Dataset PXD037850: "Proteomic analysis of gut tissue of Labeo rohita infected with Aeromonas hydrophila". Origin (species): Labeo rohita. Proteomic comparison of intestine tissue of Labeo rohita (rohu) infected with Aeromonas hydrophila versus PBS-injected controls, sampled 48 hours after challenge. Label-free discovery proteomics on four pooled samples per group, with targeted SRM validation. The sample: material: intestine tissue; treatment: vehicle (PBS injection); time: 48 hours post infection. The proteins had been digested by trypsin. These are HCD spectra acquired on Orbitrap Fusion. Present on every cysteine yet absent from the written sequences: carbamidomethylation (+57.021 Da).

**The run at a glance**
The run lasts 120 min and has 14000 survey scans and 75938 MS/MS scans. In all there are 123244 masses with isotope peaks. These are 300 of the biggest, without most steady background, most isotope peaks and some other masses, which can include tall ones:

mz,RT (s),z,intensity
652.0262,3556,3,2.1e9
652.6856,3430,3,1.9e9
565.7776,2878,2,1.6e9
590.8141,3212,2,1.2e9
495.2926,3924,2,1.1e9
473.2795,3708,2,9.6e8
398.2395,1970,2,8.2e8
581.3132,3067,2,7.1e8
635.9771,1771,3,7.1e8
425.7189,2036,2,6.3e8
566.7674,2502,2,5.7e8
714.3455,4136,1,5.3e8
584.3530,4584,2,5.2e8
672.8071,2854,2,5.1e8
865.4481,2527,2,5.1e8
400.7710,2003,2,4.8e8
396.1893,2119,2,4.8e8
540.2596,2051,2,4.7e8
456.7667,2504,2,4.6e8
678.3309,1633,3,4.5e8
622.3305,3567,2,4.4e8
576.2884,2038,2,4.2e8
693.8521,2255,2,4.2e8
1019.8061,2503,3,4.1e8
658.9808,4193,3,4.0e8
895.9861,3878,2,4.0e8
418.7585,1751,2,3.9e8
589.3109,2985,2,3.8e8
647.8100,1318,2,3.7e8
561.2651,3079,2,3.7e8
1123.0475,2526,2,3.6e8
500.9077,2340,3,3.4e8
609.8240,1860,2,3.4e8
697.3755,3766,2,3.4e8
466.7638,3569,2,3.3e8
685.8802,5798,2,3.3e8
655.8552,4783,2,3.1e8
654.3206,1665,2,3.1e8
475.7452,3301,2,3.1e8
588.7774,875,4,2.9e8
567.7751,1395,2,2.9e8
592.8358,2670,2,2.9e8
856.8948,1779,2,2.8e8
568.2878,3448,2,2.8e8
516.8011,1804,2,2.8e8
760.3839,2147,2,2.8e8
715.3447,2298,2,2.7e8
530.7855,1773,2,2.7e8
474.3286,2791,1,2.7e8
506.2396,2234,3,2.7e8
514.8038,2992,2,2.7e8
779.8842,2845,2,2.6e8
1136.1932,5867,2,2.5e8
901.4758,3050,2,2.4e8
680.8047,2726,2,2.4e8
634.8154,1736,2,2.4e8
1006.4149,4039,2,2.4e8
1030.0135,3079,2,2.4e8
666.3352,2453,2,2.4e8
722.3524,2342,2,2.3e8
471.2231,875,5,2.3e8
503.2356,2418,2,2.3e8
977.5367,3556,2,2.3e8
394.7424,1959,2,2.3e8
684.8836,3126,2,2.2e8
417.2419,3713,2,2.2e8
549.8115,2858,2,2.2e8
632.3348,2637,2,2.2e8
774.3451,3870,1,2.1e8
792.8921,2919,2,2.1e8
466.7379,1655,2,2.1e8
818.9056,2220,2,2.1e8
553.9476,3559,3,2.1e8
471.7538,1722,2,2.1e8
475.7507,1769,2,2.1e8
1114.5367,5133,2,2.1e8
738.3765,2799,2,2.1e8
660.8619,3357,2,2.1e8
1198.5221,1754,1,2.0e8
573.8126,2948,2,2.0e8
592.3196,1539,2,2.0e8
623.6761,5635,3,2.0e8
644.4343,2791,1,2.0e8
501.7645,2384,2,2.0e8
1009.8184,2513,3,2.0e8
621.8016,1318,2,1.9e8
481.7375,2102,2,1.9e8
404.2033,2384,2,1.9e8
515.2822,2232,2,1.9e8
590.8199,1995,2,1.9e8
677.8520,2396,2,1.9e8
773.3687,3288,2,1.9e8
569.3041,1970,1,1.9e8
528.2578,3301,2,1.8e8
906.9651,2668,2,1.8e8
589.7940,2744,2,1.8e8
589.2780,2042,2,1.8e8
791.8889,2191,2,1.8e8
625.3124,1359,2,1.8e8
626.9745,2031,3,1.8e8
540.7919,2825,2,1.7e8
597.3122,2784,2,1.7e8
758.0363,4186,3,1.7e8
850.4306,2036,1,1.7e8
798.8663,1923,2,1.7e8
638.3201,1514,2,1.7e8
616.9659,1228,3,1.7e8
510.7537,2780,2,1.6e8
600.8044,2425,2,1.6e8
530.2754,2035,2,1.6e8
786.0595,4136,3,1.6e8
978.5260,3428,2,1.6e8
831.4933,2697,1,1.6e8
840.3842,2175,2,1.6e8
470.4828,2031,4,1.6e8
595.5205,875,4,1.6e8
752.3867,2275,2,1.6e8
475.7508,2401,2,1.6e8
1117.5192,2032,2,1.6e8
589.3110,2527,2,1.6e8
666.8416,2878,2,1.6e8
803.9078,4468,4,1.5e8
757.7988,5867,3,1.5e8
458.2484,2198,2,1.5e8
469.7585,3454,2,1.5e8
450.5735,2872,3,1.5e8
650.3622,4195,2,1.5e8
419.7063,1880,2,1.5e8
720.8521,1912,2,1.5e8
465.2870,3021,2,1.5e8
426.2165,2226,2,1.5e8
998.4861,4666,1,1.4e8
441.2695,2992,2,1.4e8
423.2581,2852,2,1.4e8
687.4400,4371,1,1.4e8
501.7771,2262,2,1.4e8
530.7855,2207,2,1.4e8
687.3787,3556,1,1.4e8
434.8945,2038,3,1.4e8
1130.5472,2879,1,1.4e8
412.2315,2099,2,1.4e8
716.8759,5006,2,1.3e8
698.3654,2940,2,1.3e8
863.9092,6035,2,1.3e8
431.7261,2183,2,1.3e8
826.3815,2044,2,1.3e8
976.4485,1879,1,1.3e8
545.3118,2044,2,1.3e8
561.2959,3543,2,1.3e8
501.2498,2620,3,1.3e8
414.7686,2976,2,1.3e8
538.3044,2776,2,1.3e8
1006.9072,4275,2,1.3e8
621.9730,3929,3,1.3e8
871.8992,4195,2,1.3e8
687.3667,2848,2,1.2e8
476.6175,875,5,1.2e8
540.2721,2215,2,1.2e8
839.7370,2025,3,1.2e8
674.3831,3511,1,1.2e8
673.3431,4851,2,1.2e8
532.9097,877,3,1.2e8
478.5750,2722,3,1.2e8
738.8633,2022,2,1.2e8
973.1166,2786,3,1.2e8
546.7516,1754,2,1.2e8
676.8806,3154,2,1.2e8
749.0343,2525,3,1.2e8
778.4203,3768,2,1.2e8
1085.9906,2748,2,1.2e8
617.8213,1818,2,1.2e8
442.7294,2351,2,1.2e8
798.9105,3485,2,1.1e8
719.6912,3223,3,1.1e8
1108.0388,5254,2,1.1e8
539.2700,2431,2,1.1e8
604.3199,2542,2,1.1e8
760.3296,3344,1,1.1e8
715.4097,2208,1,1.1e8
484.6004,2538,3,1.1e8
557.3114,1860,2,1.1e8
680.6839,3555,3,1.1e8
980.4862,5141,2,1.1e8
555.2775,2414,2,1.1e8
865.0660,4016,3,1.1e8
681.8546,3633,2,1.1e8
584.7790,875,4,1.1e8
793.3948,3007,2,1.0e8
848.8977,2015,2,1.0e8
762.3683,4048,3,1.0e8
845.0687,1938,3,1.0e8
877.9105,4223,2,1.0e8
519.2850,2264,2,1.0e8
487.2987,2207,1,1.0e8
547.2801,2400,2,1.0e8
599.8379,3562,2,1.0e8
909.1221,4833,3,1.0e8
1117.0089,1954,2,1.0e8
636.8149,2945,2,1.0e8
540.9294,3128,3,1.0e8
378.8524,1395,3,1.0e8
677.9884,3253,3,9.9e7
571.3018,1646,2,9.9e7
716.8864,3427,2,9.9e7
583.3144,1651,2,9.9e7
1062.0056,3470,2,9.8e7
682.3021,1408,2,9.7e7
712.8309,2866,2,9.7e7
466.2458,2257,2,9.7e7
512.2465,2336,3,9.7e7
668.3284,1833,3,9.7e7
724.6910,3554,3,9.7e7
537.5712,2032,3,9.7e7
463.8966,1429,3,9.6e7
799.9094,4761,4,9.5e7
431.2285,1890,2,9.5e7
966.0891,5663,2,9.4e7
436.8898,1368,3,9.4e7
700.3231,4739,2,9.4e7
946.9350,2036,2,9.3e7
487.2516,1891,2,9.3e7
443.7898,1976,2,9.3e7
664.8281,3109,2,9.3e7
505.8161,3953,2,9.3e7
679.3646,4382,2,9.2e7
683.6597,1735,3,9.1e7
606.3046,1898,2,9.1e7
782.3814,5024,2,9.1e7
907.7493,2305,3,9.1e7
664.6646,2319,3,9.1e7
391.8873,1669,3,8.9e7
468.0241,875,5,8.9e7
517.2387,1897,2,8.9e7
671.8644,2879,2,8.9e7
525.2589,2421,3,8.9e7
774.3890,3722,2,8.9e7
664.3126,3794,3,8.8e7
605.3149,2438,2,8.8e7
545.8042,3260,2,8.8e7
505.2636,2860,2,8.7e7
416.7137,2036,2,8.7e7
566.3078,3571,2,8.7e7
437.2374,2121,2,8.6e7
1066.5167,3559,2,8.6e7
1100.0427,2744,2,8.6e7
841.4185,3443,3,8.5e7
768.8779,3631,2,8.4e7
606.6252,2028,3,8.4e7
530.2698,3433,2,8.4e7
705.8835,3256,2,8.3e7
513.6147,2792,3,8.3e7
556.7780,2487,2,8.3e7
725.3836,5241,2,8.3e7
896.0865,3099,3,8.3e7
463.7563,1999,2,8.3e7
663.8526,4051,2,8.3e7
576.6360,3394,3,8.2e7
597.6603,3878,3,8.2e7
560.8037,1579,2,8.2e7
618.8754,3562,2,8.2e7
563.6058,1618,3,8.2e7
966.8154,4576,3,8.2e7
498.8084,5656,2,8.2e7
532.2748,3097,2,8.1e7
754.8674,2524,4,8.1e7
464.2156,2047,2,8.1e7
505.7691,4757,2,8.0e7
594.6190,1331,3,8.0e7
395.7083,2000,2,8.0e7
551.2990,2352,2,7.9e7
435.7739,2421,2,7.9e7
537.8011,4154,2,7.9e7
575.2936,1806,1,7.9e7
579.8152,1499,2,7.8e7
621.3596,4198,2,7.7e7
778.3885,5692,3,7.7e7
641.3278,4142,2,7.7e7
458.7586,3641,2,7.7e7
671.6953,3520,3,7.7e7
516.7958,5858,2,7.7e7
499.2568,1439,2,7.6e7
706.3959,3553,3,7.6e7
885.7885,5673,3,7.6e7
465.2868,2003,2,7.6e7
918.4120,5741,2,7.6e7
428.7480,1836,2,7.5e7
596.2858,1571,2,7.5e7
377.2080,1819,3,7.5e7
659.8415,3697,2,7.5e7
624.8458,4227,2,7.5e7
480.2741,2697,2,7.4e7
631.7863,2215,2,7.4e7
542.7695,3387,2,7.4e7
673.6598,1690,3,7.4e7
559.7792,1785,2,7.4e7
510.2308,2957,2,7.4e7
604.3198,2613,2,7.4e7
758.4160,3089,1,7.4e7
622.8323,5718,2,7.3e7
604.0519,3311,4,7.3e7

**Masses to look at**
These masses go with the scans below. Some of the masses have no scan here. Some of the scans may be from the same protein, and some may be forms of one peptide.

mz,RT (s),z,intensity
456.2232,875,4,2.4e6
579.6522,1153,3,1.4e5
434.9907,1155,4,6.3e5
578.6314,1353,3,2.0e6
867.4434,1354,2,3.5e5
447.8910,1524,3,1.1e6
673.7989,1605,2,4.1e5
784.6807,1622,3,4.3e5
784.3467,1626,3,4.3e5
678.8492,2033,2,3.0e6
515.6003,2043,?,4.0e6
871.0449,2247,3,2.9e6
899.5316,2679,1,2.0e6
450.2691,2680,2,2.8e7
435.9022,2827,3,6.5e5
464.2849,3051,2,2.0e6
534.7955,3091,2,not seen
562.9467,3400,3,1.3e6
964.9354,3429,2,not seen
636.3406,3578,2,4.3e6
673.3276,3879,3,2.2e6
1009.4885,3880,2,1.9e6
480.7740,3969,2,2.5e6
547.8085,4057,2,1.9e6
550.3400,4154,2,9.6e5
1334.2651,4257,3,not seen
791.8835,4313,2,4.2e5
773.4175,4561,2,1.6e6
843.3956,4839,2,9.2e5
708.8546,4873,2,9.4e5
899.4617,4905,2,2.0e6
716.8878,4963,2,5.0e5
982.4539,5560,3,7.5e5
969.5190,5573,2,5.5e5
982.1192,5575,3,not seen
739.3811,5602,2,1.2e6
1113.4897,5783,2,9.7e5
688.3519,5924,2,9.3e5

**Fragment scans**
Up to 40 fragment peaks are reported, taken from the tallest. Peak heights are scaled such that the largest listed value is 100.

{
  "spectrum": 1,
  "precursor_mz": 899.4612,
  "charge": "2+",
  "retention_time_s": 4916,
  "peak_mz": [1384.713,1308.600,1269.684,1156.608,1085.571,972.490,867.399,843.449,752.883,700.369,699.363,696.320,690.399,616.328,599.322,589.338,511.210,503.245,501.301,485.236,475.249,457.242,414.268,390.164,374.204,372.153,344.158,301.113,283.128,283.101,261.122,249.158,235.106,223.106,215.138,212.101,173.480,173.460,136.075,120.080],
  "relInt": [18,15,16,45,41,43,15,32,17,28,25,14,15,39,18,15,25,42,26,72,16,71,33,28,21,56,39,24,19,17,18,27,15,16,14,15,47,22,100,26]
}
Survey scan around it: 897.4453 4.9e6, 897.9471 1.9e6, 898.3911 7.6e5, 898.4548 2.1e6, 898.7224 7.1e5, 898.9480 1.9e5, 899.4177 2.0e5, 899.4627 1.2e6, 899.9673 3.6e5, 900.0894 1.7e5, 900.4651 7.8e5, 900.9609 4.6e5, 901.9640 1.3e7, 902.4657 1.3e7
Interpreted peaks: {"y4": 414.27, "y5": 501.30, "y6": 616.33, "y9": 843.45, "y10": 972.49, "y11": 1085.57, "y12": 1156.61, "y13": 1269.68, "y14": 1384.71, "b3": 301.11, "b3-H2O": 283.10, "b5-H2O": 511.21, "b7-NH3": 696.32}
Proposed peptides:
1) EGNLDLAIEGGIDSPLGK	0.99
Source protein: Harmonin (ROHU_025169, A0A498MGB3)

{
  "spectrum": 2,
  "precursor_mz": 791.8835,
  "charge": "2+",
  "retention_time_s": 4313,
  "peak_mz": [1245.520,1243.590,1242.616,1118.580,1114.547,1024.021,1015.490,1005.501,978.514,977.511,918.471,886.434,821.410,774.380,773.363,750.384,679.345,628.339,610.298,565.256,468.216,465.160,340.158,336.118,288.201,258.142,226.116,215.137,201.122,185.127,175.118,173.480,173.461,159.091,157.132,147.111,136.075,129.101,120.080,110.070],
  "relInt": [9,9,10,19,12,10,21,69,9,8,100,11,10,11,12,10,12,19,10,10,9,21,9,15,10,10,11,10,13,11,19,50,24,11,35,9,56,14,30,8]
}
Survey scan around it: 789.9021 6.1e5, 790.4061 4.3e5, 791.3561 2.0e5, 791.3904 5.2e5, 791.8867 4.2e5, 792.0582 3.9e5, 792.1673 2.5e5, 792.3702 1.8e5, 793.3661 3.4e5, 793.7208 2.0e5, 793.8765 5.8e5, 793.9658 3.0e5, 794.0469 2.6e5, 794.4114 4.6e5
Interpreted peaks: {"y1": 147.11, "y5": 610.30, "y6": 773.36, "y7": 886.43, "y8": 1015.49, "y9": 1114.55, "y10": 1243.59, "b3": 340.16, "y1-H2O": 129.10, "y2-NH3": 201.12, "immonium F": 120.08, "immonium Y": 136.08}
Proposed peptides:
1) NPQQ[Deamidated]VELYNFMAK	0.65
2) NPQQVELYNFMAK with an M+1 precursor	0.15
3) N[Deamidated]PQQVELYNFMAK	0.05
The 1 Da shift has two readings: isotope or deamidation.
Source protein: Methionine--tRNA ligase, cytoplasmic (ROHU_018381, A0A498NF02)

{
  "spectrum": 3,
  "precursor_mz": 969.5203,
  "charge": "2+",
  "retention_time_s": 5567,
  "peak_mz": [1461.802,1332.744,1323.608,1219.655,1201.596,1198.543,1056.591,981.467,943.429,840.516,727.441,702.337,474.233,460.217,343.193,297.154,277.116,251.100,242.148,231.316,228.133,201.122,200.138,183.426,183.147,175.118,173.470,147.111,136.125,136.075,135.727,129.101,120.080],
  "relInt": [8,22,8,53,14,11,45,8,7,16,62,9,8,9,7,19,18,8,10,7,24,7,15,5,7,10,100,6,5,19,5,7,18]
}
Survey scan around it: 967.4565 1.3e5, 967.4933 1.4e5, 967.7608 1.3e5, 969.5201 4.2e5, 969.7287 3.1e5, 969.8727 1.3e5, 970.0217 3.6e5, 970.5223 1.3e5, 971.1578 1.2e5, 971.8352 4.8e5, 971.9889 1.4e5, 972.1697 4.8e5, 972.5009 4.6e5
Interpreted peaks: {"y1": 175.12, "y7": 727.44, "y8": 840.52, "y10": 1056.59, "y11": 1219.66, "y12": 1332.74, "b2": 228.13, "b3-H2O": 297.15, "b4-H2O": 460.22, "b6-NH3": 702.34, "a2": 200.14, "int(LS)": 201.12, "int(QL)": 242.15, "int(SY)": 251.10, "int(ASAL)": 343.19, "immonium Y": 136.08}
Proposed peptides:
1) NLSYQLYSEIPASALLR	0.90
Source protein: Plakophilin-3-like isoform X1 (ROHU_014031, A0A498MTC8)

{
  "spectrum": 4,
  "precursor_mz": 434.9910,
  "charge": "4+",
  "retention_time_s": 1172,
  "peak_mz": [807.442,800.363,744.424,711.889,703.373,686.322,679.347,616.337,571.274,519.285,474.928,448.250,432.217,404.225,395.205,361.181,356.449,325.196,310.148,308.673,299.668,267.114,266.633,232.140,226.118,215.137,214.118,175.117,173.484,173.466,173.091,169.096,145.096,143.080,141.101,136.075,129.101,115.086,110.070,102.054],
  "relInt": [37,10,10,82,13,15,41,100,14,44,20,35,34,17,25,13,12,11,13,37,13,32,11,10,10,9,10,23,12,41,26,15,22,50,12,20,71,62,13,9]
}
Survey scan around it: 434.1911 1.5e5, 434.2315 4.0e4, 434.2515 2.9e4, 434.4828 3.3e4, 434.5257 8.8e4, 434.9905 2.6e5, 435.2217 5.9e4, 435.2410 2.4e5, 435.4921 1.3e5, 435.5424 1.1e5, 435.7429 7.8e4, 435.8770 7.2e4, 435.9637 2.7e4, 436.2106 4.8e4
Interpreted peaks: {"y1": 175.12, "y4": 448.25, "y5": 519.29, "y6": 616.34, "y6^2": 308.67, "y7": 744.42, "y14^2": 711.89, "y14^3": 474.93, "b2": 143.08, "b3": 214.12, "b9": 807.44, "b9^2": 404.23, "y6-H2O^2": 299.67, "y14-NH3^2": 703.37, "a2": 115.09, "int(PA-CO)": 141.10, "int(AT-CO)": 145.10, "int(PA)": 169.10, "int(AT)": 173.09, "int(PAR)": 325.20}
Proposed peptides:
1) AAATPARPAADKPATATR	0.99
Source protein: Microtubule-associated protein (H4Q32_019861, A0ABQ8LE08)

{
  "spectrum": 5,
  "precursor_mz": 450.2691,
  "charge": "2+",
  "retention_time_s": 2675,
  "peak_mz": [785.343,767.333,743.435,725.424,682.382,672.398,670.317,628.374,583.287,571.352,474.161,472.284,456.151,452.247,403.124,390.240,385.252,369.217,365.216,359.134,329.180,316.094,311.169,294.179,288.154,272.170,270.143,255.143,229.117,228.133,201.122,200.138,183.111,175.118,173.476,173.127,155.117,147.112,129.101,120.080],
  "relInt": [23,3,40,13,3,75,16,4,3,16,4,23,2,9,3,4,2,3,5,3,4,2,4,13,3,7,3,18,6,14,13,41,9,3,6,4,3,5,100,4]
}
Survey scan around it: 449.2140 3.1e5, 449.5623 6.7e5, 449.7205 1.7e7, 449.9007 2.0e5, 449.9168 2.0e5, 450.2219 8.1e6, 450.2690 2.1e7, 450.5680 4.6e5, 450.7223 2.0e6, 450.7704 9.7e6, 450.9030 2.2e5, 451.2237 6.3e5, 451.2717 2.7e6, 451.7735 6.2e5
Interpreted peaks: {"y1": 175.12, "y2": 272.17, "y3": 385.25, "y4": 472.28, "b2": 200.14, "y2-NH3": 255.14, "y4-NH3^2": 228.13, "y6-H2O": 682.38, "b2-NH3": 183.11}
Proposed peptides:
1) KALDSLPR	0.99
Source protein: Uncharacterized protein (ROHU_000666, A0A498P412)
Probable second peptide in the scan: IDSMSAFK (2+, m/z 449.72): y1 147.11, b2 229.12, y2 294.18, y3 365.22, y4 452.25, y5 583.29, y6 670.32, y7 785.34

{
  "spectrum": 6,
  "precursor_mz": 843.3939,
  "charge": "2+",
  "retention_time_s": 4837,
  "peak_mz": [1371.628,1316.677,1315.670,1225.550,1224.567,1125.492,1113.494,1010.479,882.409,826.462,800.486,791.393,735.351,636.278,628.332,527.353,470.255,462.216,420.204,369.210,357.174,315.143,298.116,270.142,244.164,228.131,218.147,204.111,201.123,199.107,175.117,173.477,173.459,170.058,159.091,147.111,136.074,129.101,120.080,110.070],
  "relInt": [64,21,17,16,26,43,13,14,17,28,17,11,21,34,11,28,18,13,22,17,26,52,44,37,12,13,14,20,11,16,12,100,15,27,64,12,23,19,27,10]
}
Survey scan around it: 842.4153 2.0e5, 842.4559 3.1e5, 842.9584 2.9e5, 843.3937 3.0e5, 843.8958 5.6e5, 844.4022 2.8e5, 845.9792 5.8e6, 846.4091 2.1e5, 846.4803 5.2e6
Interpreted peaks: {"y1": 147.11, "y4": 420.20, "y6": 636.28, "y7": 735.35, "y8": 882.41, "y9": 1010.48, "y10": 1125.49, "y11": 1224.57, "y12": 1371.63, "b2": 315.14, "b3": 462.22, "y1-H2O": 129.10, "b2-NH3": 298.12, "immonium F": 120.08, "immonium W": 159.09}
Proposed peptides:
1) WQFVDQFVSESGEK	0.99
Source protein: Harmonin (ROHU_025169, A0A498MGB3)

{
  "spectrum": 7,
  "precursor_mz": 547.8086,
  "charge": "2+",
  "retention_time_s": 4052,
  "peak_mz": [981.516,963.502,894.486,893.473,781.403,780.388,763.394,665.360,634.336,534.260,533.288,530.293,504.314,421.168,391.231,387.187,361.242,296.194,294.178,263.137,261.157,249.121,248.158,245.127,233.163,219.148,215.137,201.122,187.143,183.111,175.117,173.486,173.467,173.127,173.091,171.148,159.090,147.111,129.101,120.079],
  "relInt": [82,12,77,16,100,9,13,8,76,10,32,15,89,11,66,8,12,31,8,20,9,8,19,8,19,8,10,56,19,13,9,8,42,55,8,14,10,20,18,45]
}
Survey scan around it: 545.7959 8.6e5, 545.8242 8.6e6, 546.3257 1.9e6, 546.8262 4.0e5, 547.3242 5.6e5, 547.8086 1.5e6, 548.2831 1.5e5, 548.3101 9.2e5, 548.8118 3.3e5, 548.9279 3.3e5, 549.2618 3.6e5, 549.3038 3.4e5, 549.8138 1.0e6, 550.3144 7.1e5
Interpreted peaks: {"y1": 147.11, "y2": 248.16, "y3": 361.24, "y5": 533.29, "y6": 634.34, "y7": 781.40, "y8": 894.49, "y9": 981.52, "b2": 201.12, "y1-H2O": 129.10, "y7-H2O": 763.39, "y9-H2O": 963.50, "b2-H2O": 183.11, "b3-H2O": 296.19, "a2": 173.13, "int(IT-CO)": 187.14, "int(IT)": 215.14, "int(LF-CO)": 233.16, "int(FT)": 249.12, "int(LF)": 261.16, "int(TGDI)": 387.19, "int(FTGD)": 421.17, "immonium F": 120.08}
Proposed peptides:
1) ISLFTGDITK	0.99
Source protein: O-acetyl-ADP-ribose deacetylase MACROD1 (H4Q32_021022, A0ABQ8M254)

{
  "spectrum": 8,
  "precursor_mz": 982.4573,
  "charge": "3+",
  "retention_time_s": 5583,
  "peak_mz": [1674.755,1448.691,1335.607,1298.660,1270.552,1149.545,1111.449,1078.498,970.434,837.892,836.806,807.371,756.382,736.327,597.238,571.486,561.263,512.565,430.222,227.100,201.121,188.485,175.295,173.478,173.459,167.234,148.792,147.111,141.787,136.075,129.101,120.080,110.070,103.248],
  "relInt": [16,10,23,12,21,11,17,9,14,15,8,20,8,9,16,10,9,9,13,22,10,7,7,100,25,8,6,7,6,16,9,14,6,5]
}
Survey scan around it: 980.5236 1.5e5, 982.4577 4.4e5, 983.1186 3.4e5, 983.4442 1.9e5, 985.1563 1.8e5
Interpreted peaks: {"y1": 147.11, "y4": 430.22, "y5": 561.26, "y10": 1149.55, "y12": 1335.61, "y13": 1448.69, "y15^2": 837.89, "b5": 597.24, "b7": 807.37, "b8": 970.43, "y1-H2O": 129.10, "immonium H": 110.07, "immonium F": 120.08, "immonium Y": 136.08}
Proposed peptides:
1) HIDCAPIYGNEPEIGEAFQELMGPEK with an M+1 precursor	0.90
Source protein: alcohol dehydrogenase (NADP(+)) (H4Q32_012180, A0ABQ8MP39)

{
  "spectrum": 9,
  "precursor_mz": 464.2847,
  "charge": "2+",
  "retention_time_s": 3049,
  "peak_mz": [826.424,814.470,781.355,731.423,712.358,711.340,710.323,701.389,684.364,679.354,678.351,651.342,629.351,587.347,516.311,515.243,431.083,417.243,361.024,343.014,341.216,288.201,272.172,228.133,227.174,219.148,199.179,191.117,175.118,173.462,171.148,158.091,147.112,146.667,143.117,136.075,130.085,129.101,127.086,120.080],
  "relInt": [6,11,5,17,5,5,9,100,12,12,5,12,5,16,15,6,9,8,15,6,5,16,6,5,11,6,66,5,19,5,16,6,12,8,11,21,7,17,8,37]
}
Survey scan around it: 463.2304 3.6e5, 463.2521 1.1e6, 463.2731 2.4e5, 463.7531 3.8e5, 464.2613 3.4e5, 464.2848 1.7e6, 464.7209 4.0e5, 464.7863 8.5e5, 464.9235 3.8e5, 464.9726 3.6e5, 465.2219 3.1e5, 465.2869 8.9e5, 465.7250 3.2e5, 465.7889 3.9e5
Interpreted peaks: {"y1": 175.12, "y2": 288.20, "y3": 417.24, "y4": 516.31, "y5": 587.35, "y6": 701.39, "y7": 814.47, "b2": 227.17, "b3": 341.22, "y1-NH3": 158.09, "y6-NH3": 684.36, "a2": 199.18, "int(IN)": 228.13}
Proposed peptides:
1) LINAVELR	0.99
Source protein: Methionine--tRNA ligase, cytoplasmic (ROHU_018381, A0A498NF02)

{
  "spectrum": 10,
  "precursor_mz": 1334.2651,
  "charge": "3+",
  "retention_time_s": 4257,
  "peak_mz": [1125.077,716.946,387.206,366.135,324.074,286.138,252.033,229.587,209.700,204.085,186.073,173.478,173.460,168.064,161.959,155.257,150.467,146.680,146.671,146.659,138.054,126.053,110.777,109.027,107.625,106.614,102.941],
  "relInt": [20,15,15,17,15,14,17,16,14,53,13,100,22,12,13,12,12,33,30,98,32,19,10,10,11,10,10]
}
Interpreted peaks: nothing assigned
Proposed peptides: unidentified

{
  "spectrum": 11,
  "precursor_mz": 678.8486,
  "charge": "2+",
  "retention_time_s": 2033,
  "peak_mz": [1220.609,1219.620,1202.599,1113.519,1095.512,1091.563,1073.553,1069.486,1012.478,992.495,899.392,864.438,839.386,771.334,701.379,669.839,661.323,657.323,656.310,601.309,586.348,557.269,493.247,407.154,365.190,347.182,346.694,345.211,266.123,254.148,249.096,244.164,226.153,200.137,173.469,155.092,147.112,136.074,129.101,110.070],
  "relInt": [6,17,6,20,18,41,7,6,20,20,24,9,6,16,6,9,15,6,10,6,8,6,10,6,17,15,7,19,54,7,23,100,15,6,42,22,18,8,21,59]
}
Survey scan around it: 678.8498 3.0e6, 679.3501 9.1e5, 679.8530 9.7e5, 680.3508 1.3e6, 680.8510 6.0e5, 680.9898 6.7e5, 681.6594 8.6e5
Interpreted peaks: {"y1": 147.11, "y2": 244.16, "y3": 345.21, "y5": 586.35, "y6": 701.38, "y7": 864.44, "y8": 992.50, "y9": 1091.56, "y10": 1219.62, "b2": 266.12, "b3": 365.19, "b4": 493.25, "b5": 656.31, "b6": 771.33, "b7": 899.39, "b8": 1012.48, "b9": 1113.52, "b9^2": 557.27, "y1-H2O": 129.10, "y2-H2O": 226.15, "y9-H2O": 1073.55, "y10-NH3": 1202.60, "y10-H2O^2": 601.31, "b2-NH3": 249.10, "b3-H2O": 347.18, "b9-H2O": 1095.51, "parent-H2O^2": 669.84, "int(QYD)": 407.15, "immonium H": 110.07, "immonium Y": 136.07}
Proposed peptides:
1) HQVQYDQLTPK	0.99
Source protein: Harmonin (ROHU_025169, A0A498MGB3)

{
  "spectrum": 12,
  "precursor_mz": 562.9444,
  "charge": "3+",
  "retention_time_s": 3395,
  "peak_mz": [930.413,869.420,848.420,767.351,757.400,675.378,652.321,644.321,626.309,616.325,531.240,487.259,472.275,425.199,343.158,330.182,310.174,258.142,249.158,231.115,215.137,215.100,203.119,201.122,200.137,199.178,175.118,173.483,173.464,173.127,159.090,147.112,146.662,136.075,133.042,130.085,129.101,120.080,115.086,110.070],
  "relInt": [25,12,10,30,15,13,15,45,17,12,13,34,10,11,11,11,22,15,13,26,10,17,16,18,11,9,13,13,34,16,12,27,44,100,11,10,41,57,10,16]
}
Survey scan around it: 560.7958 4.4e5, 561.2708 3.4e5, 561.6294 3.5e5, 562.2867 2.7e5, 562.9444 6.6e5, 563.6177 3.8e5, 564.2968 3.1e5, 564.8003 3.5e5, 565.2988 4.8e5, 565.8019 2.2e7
Interpreted peaks: {"y1": 147.11, "y2": 310.17, "y3": 425.20, "y5": 652.32, "y6": 767.35, "y7": 930.41, "b2": 258.14, "b5": 531.24, "b6": 644.32, "b7": 757.40, "y1-H2O": 129.10, "y1-NH3": 130.09, "b6-H2O": 626.31, "a6": 616.33, "int(TL)": 215.14, "int(DNI)": 343.16, "immonium Y": 136.08}
Proposed peptides:
1) KEDGTLLYDNIDYK	0.99
Source protein: alcohol dehydrogenase (NADP(+)) (H4Q32_012180, A0ABQ8MP39)

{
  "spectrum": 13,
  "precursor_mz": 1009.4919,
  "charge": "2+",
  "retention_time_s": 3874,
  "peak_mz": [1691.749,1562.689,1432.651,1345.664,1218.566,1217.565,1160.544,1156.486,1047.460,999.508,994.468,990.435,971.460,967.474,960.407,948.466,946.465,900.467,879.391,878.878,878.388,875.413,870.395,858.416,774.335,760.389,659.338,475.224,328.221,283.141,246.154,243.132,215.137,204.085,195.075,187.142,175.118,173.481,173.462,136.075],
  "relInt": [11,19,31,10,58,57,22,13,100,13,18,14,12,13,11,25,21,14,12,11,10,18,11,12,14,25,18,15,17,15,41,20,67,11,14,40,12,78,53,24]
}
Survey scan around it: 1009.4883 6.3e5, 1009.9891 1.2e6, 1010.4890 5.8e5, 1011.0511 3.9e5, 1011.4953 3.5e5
Interpreted peaks: {"y1": 175.12, "y2": 246.15, "y4": 475.22, "y6": 659.34, "y7": 760.39, "y8": 875.41, "y9": 990.44, "y10": 1047.46, "y11": 1160.54, "y12": 1217.57, "y14": 1432.65, "b2": 215.14, "b3": 328.22, "b8": 858.42, "a2": 187.14, "int(IE)": 243.13, "y12+i": 1218.57}
Proposed peptides:
1) TLIEESQGIGDDTALNDAR	0.99
Source protein: Vitelline membrane outer layer 1-like protein (ROHU_022117, A0A498MV63)

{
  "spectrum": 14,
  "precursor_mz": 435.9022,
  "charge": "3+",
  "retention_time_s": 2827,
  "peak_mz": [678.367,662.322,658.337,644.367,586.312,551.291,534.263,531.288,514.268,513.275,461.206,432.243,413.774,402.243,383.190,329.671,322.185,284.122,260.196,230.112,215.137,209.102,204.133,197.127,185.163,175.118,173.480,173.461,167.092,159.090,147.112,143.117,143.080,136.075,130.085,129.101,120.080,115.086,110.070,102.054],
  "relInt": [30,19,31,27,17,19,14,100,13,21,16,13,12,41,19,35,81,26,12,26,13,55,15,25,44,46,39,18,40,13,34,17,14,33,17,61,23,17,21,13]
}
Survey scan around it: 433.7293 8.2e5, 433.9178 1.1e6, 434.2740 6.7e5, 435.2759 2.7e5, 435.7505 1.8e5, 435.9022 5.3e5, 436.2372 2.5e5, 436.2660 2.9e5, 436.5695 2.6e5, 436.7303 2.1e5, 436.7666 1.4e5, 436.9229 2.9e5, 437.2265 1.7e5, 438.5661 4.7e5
Interpreted peaks: {"y1": 175.12, "y3": 402.24, "y4": 531.29, "y5": 644.37, "b2": 209.10, "b3": 322.19, "b5": 534.26, "b6": 662.32, "y4-H2O": 513.28, "immonium E": 102.05, "immonium H": 110.07}
Proposed peptides:
1) AHLPDQLENIR	0.99
Source protein: Uncharacterized protein (ROHU_000666, A0A498P412)

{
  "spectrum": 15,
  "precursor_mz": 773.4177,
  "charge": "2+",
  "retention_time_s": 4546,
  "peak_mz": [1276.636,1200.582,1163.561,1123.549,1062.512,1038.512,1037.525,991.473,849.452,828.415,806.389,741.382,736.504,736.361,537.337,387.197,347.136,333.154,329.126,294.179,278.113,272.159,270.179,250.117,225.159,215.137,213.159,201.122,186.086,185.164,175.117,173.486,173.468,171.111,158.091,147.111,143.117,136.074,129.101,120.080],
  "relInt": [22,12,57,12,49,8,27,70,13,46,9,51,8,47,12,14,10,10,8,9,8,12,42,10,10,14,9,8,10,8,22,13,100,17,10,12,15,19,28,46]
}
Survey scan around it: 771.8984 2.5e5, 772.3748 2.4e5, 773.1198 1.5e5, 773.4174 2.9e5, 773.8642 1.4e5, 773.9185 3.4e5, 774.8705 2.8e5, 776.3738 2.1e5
Interpreted peaks: {"y1": 175.12, "y3": 387.20, "y7": 741.38, "y8": 828.42, "y9": 991.47, "y10": 1062.51, "y11": 1163.56, "y12": 1276.64, "b2": 171.11, "b3": 270.18, "y1-NH3": 158.09, "b6-H2O": 537.34, "a2": 143.12, "int(LV-CO)": 185.16, "int(LV)": 213.16, "int(LT)": 215.14, "immonium Y": 136.07}
Proposed peptides:
1) GLVLTAYSPLGSPDR	0.99
Source protein: alcohol dehydrogenase (NADP(+)) (H4Q32_012180, A0ABQ8MP39)
Probable second peptide in the scan: MTNYSTIPVMDFK (2+, m/z 773.87): y1 147.11, y2 294.18, b3 347.14, y6 736.36, y7 849.45, y9 1037.53, y10 1200.58

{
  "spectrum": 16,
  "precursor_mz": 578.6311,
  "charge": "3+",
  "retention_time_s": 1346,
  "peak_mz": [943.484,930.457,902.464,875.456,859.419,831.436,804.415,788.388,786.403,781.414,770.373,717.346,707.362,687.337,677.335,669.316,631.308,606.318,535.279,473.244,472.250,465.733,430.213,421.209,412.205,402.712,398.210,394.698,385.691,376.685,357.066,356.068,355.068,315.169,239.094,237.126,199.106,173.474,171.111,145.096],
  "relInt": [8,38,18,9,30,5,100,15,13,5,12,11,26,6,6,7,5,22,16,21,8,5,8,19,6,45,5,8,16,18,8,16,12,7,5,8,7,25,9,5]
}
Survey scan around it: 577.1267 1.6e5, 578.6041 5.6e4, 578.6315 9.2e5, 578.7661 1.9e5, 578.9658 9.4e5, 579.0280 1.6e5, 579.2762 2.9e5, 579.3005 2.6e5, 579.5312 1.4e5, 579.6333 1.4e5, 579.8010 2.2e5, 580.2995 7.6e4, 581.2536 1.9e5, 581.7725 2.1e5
Interpreted peaks: {"y5": 535.28, "y6": 606.32, "y7": 707.36, "y8": 804.42, "y8^2": 402.71, "y9": 875.46, "b7": 687.34, "b8": 788.39, "b8^2": 394.70, "b9": 859.42, "b9^2": 430.21, "b10": 930.46, "b10^2": 465.73, "y8-H2O": 786.40, "b8-H2O": 770.37, "b8-H2O^2": 385.69, "b9-H2O^2": 421.21, "a10": 902.46, "int(PT-CO)": 171.11, "int(PT)": 199.11}
Proposed peptides:
1) ASRPSSTTAAPTASATTR	0.90
Source protein: Microtubule-associated protein (H4Q32_019861, A0ABQ8LE08)

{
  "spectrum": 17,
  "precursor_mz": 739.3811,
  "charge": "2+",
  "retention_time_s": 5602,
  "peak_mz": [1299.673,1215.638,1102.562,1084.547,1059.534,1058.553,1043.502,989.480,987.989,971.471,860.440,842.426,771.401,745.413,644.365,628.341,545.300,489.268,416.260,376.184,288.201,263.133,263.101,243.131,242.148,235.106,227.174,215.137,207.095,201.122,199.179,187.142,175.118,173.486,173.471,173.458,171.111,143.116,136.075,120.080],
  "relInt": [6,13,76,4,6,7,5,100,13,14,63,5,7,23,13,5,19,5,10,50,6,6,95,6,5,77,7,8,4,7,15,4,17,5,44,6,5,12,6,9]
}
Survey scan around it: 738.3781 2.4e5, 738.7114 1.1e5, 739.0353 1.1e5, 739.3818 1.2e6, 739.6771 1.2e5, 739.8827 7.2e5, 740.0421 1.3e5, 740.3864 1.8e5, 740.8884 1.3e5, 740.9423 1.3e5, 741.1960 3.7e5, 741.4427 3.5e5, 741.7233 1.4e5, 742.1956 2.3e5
Interpreted peaks: {"y1": 175.12, "y2": 288.20, "y3": 416.26, "y4": 545.30, "y5": 644.37, "y6": 745.41, "y7": 860.44, "y8": 989.48, "y9": 1102.56, "y10": 1215.64, "b2": 263.10, "b3": 376.18, "b4": 489.27, "y7-H2O": 842.43, "y8-H2O": 971.47, "y9-H2O": 1084.55, "a2": 235.11, "int(LL-CO)": 199.18, "int(TV)": 201.12, "int(LE-CO)": 215.14, "int(LL)": 227.17, "int(QL)": 242.15, "int(LE)": 243.13, "immonium F": 120.08}
Proposed peptides:
1) DFLLEDTVEQLR	0.99
Source protein: Methionine--tRNA ligase, cytoplasmic (ROHU_018381, A0A498NF02)

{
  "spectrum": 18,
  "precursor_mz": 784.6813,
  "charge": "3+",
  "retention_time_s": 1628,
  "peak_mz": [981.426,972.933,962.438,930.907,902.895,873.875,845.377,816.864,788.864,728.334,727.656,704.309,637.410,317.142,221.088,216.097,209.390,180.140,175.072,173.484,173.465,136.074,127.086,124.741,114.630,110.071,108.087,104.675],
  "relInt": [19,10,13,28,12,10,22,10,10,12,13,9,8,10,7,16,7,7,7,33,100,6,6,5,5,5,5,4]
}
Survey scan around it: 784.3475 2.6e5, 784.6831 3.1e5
Interpreted peaks: {"y18^2": 816.86, "y19^2": 845.38, "y22^2": 930.91, "y23^2": 981.43, "b2": 175.07, "int(TGG)": 216.10, "int(SQT)": 317.14, "immonium H": 110.07}
Proposed peptides:
1) SSSQTGGGGGGGSSGGETSGPHATAFR with an M+1 precursor	0.60
Source protein: Polymerase delta-interacting protein 3 (H4Q32_026543, A0ABQ8MVG4), if the peptide is right

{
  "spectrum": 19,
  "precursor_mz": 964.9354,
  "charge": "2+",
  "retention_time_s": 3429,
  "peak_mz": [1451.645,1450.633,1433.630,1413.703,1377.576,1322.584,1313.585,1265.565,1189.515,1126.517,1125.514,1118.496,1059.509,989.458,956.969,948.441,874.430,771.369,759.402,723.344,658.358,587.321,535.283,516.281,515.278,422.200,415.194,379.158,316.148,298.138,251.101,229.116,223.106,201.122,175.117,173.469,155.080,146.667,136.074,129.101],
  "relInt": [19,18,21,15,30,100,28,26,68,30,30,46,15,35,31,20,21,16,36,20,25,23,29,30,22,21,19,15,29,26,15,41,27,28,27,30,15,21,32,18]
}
Interpreted peaks: {"y1": 175.12, "y4": 516.28, "y5": 587.32, "y6": 658.36, "y7": 759.40, "y8": 874.43, "y9": 989.46, "y10": 1118.50, "y11": 1265.57, "y12": 1322.58, "y13": 1450.63, "b2": 229.12, "b3": 316.15, "b3-H2O": 298.14, "a2": 201.12, "int(SY-CO)": 223.11, "int(SY)": 251.10, "int(SYQ)": 379.16, "immonium Y": 136.07, "y13+i": 1451.65}
Proposed peptides:
1) VESYQGFEDDTAANNIR	0.99
Source protein: Vitelline membrane outer layer 1-like protein (ROHU_022117, A0A498MV63)

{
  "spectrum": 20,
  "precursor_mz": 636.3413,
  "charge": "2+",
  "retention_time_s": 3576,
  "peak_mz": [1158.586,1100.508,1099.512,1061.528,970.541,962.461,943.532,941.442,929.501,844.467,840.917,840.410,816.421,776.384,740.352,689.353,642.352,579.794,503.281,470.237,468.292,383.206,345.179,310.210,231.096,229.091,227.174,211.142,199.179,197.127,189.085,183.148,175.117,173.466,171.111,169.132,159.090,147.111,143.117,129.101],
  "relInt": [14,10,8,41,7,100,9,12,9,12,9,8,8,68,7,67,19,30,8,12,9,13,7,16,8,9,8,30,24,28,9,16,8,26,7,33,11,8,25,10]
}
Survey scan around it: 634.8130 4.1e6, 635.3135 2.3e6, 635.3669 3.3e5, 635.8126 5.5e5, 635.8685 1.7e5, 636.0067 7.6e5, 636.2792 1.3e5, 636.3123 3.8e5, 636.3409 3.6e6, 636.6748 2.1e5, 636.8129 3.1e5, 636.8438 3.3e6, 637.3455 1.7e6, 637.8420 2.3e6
Interpreted peaks: {"y1": 175.12, "y7": 689.35, "y7^2": 345.18, "y8": 776.38, "y9": 962.46, "y10": 1061.53, "y11": 1158.59, "y11^2": 579.79, "b2": 211.14, "b3": 310.21, "a2": 183.15, "int(PV-CO)": 169.13, "int(PV)": 197.13, "int(PVW)": 383.21, "int(PVWS)": 470.24, "immonium W": 159.09}
Proposed peptides:
1) IPVWSPSGVSSR	0.99
Source protein: O-acetyl-ADP-ribose deacetylase MACROD1 (H4Q32_021022, A0ABQ8M254)

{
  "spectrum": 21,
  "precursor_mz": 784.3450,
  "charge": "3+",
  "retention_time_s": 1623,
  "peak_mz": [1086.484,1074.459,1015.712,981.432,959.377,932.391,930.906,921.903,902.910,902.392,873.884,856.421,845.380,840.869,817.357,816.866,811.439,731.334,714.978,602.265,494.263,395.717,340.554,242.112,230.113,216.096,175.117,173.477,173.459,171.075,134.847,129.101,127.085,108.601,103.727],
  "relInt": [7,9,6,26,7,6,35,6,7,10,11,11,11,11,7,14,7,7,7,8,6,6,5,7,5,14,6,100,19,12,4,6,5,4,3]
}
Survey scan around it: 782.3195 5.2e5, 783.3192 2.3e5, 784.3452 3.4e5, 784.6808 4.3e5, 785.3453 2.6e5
Interpreted peaks: {"y1": 175.12, "y4": 494.26, "y15^2": 731.33, "y18^2": 816.87, "y19^2": 845.38, "y20^2": 873.88, "y21^2": 902.39, "y22^2": 930.91, "y23^2": 981.43, "y22-H2O^2": 921.90, "b13-H2O": 959.38, "int(TGG)": 216.10, "int(SGP)": 242.11}
Proposed peptides:
1) SSSQTGGGGGGGSSGGETSGPHATAFR	0.90
Source protein: Polymerase delta-interacting protein 3 (H4Q32_026543, A0ABQ8MVG4)

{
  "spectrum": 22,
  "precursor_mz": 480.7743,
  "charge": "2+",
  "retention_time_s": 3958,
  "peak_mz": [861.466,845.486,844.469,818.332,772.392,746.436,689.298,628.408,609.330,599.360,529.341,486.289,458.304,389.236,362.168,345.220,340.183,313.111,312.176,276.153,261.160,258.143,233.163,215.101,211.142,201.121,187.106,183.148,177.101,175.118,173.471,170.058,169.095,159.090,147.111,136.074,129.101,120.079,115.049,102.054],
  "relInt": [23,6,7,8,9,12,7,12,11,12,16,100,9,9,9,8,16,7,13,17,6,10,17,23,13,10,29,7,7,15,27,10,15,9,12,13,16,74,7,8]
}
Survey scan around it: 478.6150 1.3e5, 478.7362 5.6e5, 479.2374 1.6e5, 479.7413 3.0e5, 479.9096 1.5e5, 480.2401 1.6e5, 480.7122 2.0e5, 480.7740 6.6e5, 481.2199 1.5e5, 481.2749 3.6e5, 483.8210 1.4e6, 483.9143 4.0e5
Interpreted peaks: {"y1": 147.11, "y2": 276.15, "y3": 389.24, "y4": 486.29, "y6": 746.44, "y7": 861.47, "b2": 215.10, "b3": 362.17, "y1-H2O": 129.10, "y2-H2O": 258.14, "a2": 187.11, "int(IP-CO)": 183.15, "int(IP)": 211.14, "int(PLE)": 340.18, "immonium E": 102.05, "immonium F": 120.08}
Proposed peptides:
1) VDFIPLEK	0.99
Source protein: O-acetyl-ADP-ribose deacetylase MACROD1 (H4Q32_021022, A0ABQ8M254)

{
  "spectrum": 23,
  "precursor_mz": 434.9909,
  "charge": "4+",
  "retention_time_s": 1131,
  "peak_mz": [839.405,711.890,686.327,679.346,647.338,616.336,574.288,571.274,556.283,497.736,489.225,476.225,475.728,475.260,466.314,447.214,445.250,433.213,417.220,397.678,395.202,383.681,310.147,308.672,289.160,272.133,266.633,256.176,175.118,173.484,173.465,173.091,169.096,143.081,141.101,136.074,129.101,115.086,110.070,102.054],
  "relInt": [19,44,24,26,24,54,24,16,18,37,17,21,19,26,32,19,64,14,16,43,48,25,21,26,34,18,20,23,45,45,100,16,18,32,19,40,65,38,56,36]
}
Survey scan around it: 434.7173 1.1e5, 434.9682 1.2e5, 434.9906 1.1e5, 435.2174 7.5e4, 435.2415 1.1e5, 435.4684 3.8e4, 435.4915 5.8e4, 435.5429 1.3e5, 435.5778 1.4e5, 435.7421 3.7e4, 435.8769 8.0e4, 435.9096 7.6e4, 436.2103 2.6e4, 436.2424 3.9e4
Same precursor as scan 4. Shared peaks include that scan's b2, y1, y6, y6^2 and y14^2.
Interpreted peaks: {"y1": 175.12, "y6": 616.34, "y6^2": 308.67, "y14^2": 711.89, "b2": 143.08, "a2": 115.09}
Proposed peptides:
1) AAATPARPAADKPATATR	0.60
Source protein: Microtubule-associated protein (H4Q32_019861, A0ABQ8LE08), if the peptide is right

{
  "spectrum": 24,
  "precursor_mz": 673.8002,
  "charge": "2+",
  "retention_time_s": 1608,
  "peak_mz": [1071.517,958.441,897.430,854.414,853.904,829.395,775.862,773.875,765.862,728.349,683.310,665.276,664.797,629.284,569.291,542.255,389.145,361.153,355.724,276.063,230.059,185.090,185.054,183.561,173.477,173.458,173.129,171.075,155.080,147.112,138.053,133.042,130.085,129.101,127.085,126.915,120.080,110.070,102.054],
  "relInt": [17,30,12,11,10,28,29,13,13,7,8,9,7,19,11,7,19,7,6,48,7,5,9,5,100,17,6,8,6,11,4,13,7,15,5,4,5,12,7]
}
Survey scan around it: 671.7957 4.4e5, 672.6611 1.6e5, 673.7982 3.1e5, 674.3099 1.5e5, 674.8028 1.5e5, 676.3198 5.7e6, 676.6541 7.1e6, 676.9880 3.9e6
Interpreted peaks: {"y1": 147.11, "y4": 542.26, "y5": 629.28, "y6": 728.35, "y7": 829.40, "y8": 958.44, "y9": 1071.52, "b2": 276.06, "b3": 389.15, "y1-H2O": 129.10, "y1-NH3": 130.09, "a1": 133.04, "a3": 361.15, "parent-NH3^2": 665.28, "immonium E": 102.05, "immonium H": 110.07}
Proposed peptides:
1) CDIETVSHEEK	0.99
Source protein: Methionine--tRNA ligase, cytoplasmic (ROHU_018381, A0A498NF02)

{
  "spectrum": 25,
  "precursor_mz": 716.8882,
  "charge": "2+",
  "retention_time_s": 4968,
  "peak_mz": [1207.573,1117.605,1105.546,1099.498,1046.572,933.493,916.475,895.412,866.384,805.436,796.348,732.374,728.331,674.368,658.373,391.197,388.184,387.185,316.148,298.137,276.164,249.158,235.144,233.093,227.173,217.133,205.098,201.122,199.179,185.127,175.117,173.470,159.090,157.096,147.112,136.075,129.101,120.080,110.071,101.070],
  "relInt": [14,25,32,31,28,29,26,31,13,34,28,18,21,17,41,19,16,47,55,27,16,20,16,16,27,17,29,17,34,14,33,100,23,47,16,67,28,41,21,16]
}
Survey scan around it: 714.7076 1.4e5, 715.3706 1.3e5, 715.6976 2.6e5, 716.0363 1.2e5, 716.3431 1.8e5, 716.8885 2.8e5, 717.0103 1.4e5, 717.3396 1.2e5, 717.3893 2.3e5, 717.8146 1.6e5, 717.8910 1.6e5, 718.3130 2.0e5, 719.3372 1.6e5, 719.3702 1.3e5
Interpreted peaks: {"y1": 147.11, "y6": 658.37, "y7": 805.44, "y8": 933.49, "y9": 1046.57, "y10": 1117.61, "b3": 316.15, "b4": 387.19, "y1-H2O": 129.10, "y2-NH3": 201.12, "y8-NH3": 916.48, "b3-H2O": 298.14, "immonium Q": 101.07, "immonium F": 120.08}
Proposed peptides:
1) DSIAIQFPEITAK	0.99
Source protein: Stonustoxin subunit alpha (H4Q32_004493, A0ABQ8MYJ2)

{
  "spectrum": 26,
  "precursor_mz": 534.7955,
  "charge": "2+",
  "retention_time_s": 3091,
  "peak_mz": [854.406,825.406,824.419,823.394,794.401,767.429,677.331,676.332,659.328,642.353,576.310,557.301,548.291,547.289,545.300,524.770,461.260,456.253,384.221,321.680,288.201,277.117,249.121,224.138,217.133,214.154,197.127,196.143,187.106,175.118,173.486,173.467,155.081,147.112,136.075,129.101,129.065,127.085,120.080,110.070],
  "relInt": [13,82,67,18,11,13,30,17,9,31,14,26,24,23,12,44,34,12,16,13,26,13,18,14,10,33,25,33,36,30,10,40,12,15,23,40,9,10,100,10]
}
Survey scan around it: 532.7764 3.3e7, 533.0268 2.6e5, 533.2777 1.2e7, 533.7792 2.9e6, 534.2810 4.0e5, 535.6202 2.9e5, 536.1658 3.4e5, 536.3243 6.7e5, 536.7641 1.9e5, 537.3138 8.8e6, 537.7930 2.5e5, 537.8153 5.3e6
Interpreted peaks: {"y1": 175.12, "y4": 456.25, "y5": 557.30, "y7": 767.43, "y7^2": 384.22, "y9^2": 461.26, "a2": 217.13, "immonium F": 120.08}
Proposed peptides:
1) FPGPITSPPR	0.99
Source protein: 1-acyl-sn-glycerol-3-phosphate acyltransferase delta (ROHU_030622, A0A498LH37)

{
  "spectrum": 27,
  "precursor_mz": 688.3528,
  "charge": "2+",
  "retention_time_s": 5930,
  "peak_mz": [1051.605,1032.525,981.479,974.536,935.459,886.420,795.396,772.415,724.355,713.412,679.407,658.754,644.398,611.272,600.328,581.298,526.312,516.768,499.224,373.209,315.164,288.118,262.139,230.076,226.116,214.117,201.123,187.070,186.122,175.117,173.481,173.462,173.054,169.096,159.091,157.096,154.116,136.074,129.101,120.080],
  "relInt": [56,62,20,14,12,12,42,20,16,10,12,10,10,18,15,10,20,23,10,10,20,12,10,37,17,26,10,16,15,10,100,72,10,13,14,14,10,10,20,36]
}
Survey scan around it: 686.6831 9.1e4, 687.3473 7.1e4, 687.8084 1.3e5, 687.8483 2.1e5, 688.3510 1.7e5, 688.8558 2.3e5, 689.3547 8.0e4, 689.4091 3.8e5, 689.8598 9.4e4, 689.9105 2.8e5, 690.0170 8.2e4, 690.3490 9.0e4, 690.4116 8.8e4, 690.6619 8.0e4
Interpreted peaks: {"y1": 175.12, "y5": 611.27, "y6": 724.36, "y7": 795.40, "y8": 981.48, "b5": 581.30, "immonium Y": 136.07, "immonium W": 159.09}
Proposed peptides:
1) [Gln->pyro-Glu]-QAVIWALESGYR	0.90
Source protein: alcohol dehydrogenase (NADP(+)) (H4Q32_012180, A0ABQ8MP39)

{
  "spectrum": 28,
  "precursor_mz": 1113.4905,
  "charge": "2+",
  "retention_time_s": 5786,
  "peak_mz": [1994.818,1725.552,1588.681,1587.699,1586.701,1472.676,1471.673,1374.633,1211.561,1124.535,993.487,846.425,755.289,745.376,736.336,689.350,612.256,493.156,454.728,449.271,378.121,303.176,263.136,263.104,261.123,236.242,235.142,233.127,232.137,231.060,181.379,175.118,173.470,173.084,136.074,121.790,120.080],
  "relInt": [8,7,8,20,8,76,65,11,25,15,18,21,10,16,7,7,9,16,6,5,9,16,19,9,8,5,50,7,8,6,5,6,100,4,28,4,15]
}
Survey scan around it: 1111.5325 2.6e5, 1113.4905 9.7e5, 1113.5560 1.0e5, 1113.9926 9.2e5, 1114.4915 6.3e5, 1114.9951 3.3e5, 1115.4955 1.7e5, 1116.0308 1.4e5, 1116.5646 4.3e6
Interpreted peaks: {"y1": 175.12, "y2": 232.14, "y3": 303.18, "y7": 745.38, "y8": 846.43, "y9": 993.49, "y10": 1124.54, "y11": 1211.56, "y12": 1374.63, "y13": 1471.67, "y13^2": 736.34, "y14": 1586.70, "b2": 263.14, "b6": 755.29, "b17": 1994.82, "a2": 235.14, "int(DD)": 231.06, "int(PY-CO)": 233.13, "int(PY)": 261.12, "immonium F": 120.08, "immonium Y": 136.07, "y13+i": 1472.68}
Proposed peptides:
1) YVDDFDPYSMFTAEEIAGR	0.99
Source protein: Harmonin (ROHU_025169, A0A498MGB3)

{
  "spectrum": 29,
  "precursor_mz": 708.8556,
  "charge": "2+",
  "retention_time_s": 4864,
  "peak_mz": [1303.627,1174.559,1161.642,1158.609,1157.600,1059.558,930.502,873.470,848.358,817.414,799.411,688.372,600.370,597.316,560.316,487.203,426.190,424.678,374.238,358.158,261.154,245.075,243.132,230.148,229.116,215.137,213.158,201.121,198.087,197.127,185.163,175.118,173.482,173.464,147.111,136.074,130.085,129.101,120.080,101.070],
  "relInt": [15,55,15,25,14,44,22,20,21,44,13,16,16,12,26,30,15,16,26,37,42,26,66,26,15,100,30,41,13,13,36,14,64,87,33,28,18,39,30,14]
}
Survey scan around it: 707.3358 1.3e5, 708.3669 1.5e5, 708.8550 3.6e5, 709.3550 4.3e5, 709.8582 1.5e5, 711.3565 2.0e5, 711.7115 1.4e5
Interpreted peaks: {"y1": 147.11, "y2": 261.15, "y3": 374.24, "y4": 560.32, "y5": 688.37, "y6": 817.41, "y7": 930.50, "y8": 1059.56, "y9": 1174.56, "y10": 1303.63, "b2": 243.13, "b3": 358.16, "b4": 487.20, "y1-H2O": 129.10, "y1-NH3": 130.09, "y6-H2O": 799.41, "a2": 215.14, "int(ED)": 245.08, "immonium Q": 101.07}
Proposed peptides:
1) LEDELEQWLNK	0.99
Source protein: Methionine--tRNA ligase, cytoplasmic (ROHU_018381, A0A498NF02)

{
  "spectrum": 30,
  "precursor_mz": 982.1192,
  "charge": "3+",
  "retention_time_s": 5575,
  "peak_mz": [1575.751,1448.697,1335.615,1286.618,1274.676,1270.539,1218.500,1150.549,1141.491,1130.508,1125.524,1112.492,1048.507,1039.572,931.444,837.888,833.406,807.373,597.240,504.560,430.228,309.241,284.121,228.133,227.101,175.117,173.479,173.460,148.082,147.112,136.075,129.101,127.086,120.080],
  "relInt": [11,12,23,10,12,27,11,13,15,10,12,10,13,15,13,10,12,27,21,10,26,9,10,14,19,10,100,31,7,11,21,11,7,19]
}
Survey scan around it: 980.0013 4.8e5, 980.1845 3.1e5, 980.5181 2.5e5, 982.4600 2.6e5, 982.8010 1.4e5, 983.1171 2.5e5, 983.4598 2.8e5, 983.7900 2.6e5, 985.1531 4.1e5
Interpreted peaks: {"y1": 147.11, "y4": 430.23, "y8": 931.44, "y12": 1335.62, "y13": 1448.70, "y15^2": 837.89, "b5": 597.24, "b7": 807.37, "b10": 1141.49, "b11": 1270.54, "y1-H2O": 129.10, "int(GPE)": 284.12, "immonium F": 120.08, "immonium Y": 136.08}
Proposed peptides:
1) HIDCAPIYGNEPEIGEAFQELMGPEK	0.90
Source protein: alcohol dehydrogenase (NADP(+)) (H4Q32_012180, A0ABQ8MP39)

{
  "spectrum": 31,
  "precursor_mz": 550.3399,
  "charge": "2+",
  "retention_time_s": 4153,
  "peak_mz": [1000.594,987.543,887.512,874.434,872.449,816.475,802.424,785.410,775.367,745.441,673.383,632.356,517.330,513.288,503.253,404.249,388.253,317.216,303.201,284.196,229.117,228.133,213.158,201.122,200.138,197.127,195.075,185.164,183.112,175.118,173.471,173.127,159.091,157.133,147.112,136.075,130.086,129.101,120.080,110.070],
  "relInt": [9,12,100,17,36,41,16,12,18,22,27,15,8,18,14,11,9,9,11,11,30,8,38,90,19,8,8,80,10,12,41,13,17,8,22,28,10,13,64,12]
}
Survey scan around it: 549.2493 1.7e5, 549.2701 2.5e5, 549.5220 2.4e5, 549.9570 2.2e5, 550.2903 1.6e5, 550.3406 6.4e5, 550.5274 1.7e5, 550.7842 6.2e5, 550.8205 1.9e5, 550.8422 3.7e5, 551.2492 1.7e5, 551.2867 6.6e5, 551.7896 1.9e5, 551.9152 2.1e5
Interpreted peaks: {"y1": 147.11, "y3": 303.20, "y4": 404.25, "y5": 517.33, "y6": 632.36, "y7": 745.44, "y8": 816.48, "y9": 887.51, "y10": 1000.59, "b2": 213.16, "b3": 284.20, "y1-H2O": 129.10, "y1-NH3": 130.09, "a2": 185.16, "int(LD-CO)": 201.12, "int(LD)": 229.12}
Proposed peptides:
1) VLAALDLTGVK	0.99
Source protein: Methionine--tRNA ligase, cytoplasmic (ROHU_018381, A0A498NF02)

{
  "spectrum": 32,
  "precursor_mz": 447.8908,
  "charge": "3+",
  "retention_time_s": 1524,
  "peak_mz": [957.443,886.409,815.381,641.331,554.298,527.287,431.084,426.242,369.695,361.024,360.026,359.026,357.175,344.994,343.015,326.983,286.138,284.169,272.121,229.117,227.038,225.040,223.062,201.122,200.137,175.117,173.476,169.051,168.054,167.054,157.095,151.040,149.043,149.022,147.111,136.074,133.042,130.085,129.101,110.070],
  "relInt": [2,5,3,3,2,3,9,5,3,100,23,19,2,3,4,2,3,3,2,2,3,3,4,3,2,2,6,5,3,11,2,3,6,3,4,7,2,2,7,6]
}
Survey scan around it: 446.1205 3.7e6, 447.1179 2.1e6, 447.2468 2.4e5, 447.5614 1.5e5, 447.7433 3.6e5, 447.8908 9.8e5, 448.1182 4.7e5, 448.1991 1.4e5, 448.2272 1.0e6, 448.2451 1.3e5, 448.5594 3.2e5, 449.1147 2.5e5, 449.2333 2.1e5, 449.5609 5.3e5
Interpreted peaks: {"y1": 147.11, "y2": 284.17, "y4": 426.24, "y7": 815.38, "y8": 886.41, "y9": 957.44, "b2": 157.10, "b3": 272.12, "y1-NH3": 130.09, "a2": 129.10, "immonium H": 110.07, "immonium C(cam)": 133.04}
Proposed peptides:
1) VGDLAACQTAAHK	0.99
Source protein: Methionine--tRNA ligase, cytoplasmic (ROHU_018381, A0A498NF02)

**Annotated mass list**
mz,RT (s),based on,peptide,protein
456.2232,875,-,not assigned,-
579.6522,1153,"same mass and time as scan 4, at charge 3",AAATPARPAADKPATATR,Microtubule-associated protein (A0ABQ8LE08)
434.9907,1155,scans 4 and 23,AAATPARPAADKPATATR,Microtubule-associated protein (A0ABQ8LE08)
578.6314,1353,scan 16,ASRPSSTTAAPTASATTR,Microtubule-associated protein (A0ABQ8LE08)
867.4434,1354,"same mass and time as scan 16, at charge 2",ASRPSSTTAAPTASATTR,Microtubule-associated protein (A0ABQ8LE08)
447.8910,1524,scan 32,VGDLAACQTAAHK,"Methionine--tRNA ligase, cytoplasmic (A0A498NF02)"
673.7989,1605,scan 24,CDIETVSHEEK,"Methionine--tRNA ligase, cytoplasmic (A0A498NF02)"
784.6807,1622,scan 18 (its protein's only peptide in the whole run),SSSQTGGGGGGGSSGGETSGPHATAFR with an M+1 precursor (uncertain),"Polymerase delta-interacting protein 3 (A0ABQ8MVG4), if the peptide is right (rests on one peptide)"
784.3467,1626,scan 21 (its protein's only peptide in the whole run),SSSQTGGGGGGGSSGGETSGPHATAFR,Polymerase delta-interacting protein 3 (A0ABQ8MVG4) (rests on one peptide)
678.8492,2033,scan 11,HQVQYDQLTPK,Harmonin (A0A498MGB3)
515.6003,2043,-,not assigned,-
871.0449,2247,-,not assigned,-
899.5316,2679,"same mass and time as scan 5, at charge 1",KALDSLPR,Uncharacterized protein (A0A498P412)
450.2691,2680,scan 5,KALDSLPR,Uncharacterized protein (A0A498P412)
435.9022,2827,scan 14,AHLPDQLENIR,Uncharacterized protein (A0A498P412)
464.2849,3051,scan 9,LINAVELR,"Methionine--tRNA ligase, cytoplasmic (A0A498NF02)"
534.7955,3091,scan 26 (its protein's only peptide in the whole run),FPGPITSPPR,1-acyl-sn-glycerol-3-phosphate acyltransferase delta (A0A498LH37) (rests on one peptide)
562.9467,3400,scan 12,KEDGTLLYDNIDYK,alcohol dehydrogenase (NADP(+)) (A0ABQ8MP39)
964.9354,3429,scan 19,VESYQGFEDDTAANNIR,Vitelline membrane outer layer 1-like protein (A0A498MV63)
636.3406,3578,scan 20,IPVWSPSGVSSR,O-acetyl-ADP-ribose deacetylase MACROD1 (A0ABQ8M254)
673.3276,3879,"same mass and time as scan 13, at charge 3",TLIEESQGIGDDTALNDAR,Vitelline membrane outer layer 1-like protein (A0A498MV63)
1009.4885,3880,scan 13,TLIEESQGIGDDTALNDAR,Vitelline membrane outer layer 1-like protein (A0A498MV63)
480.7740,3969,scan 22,VDFIPLEK,O-acetyl-ADP-ribose deacetylase MACROD1 (A0ABQ8M254)
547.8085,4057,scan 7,ISLFTGDITK,O-acetyl-ADP-ribose deacetylase MACROD1 (A0ABQ8M254)
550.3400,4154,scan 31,VLAALDLTGVK,"Methionine--tRNA ligase, cytoplasmic (A0A498NF02)"
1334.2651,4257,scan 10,not assigned,-
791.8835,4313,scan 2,NPQQ[Deamidated]VELYNFMAK (uncertain),"Methionine--tRNA ligase, cytoplasmic (A0A498NF02)"
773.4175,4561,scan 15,GLVLTAYSPLGSPDR,alcohol dehydrogenase (NADP(+)) (A0ABQ8MP39)
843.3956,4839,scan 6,WQFVDQFVSESGEK,Harmonin (A0A498MGB3)
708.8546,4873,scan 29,LEDELEQWLNK,"Methionine--tRNA ligase, cytoplasmic (A0A498NF02)"
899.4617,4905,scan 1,EGNLDLAIEGGIDSPLGK,Harmonin (A0A498MGB3)
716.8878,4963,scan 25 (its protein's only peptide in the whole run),DSIAIQFPEITAK,Stonustoxin subunit alpha (A0ABQ8MYJ2) (rests on one peptide)
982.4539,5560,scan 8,HIDCAPIYGNEPEIGEAFQELMGPEK with an M+1 precursor,alcohol dehydrogenase (NADP(+)) (A0ABQ8MP39)
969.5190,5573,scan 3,NLSYQLYSEIPASALLR,Plakophilin-3-like isoform X1 (A0A498MTC8)
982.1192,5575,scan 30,HIDCAPIYGNEPEIGEAFQELMGPEK,alcohol dehydrogenase (NADP(+)) (A0ABQ8MP39)
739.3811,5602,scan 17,DFLLEDTVEQLR,"Methionine--tRNA ligase, cytoplasmic (A0A498NF02)"
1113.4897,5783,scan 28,YVDDFDPYSMFTAEEIAGR,Harmonin (A0A498MGB3)
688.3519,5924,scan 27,[Gln->pyro-Glu]-QAVIWALESGYR,alcohol dehydrogenase (NADP(+)) (A0ABQ8MP39)

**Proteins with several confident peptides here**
- Scans 1, 6, 11 and 28: 4 peptides of Harmonin (ROHU_025169, A0A498MGB3). These scans cover residues 70-80, 182-195, 490-508 and 518-535 of its 612 residues.
- Scans 2, 9, 17, 24, 29, 31 and 32: 7 peptides of Methionine--tRNA ligase, cytoplasmic (ROHU_018381, A0A498NF02). These scans cover residues 15-36, 188-200, 388-399, 435-442, 468-478 and 553-565 of its 849 residues.
- Scans 4 and 16: 2 peptides of Microtubule-associated protein (H4Q32_019861, A0ABQ8LE08). These scans cover residues 735-752 and 838-855 of its 1219 residues. Scan 23 may belong here too.
- Scans 5 and 14: 2 peptides of Uncharacterized protein (ROHU_000666, A0A498P412). These scans cover residues 32-42 and 128-135 of its 593 residues.
- Scans 7, 20 and 22: 3 peptides of O-acetyl-ADP-ribose deacetylase MACROD1 (H4Q32_021022, A0ABQ8M254). These scans cover residues 156-175 and 189-198 of its 210 residues.
- Scans 8, 12, 15, 27 and 30: 4 peptides of alcohol dehydrogenase (NADP(+)) (H4Q32_012180, A0ABQ8MP39). These scans cover residues 415-452, 512-525 and 579-593 of its 700 residues.
- Scans 13 and 19: 2 peptides of Vitelline membrane outer layer 1-like protein (ROHU_022117, A0A498MV63). These scans cover residues 668-684 and 720-738 of its 743 residues.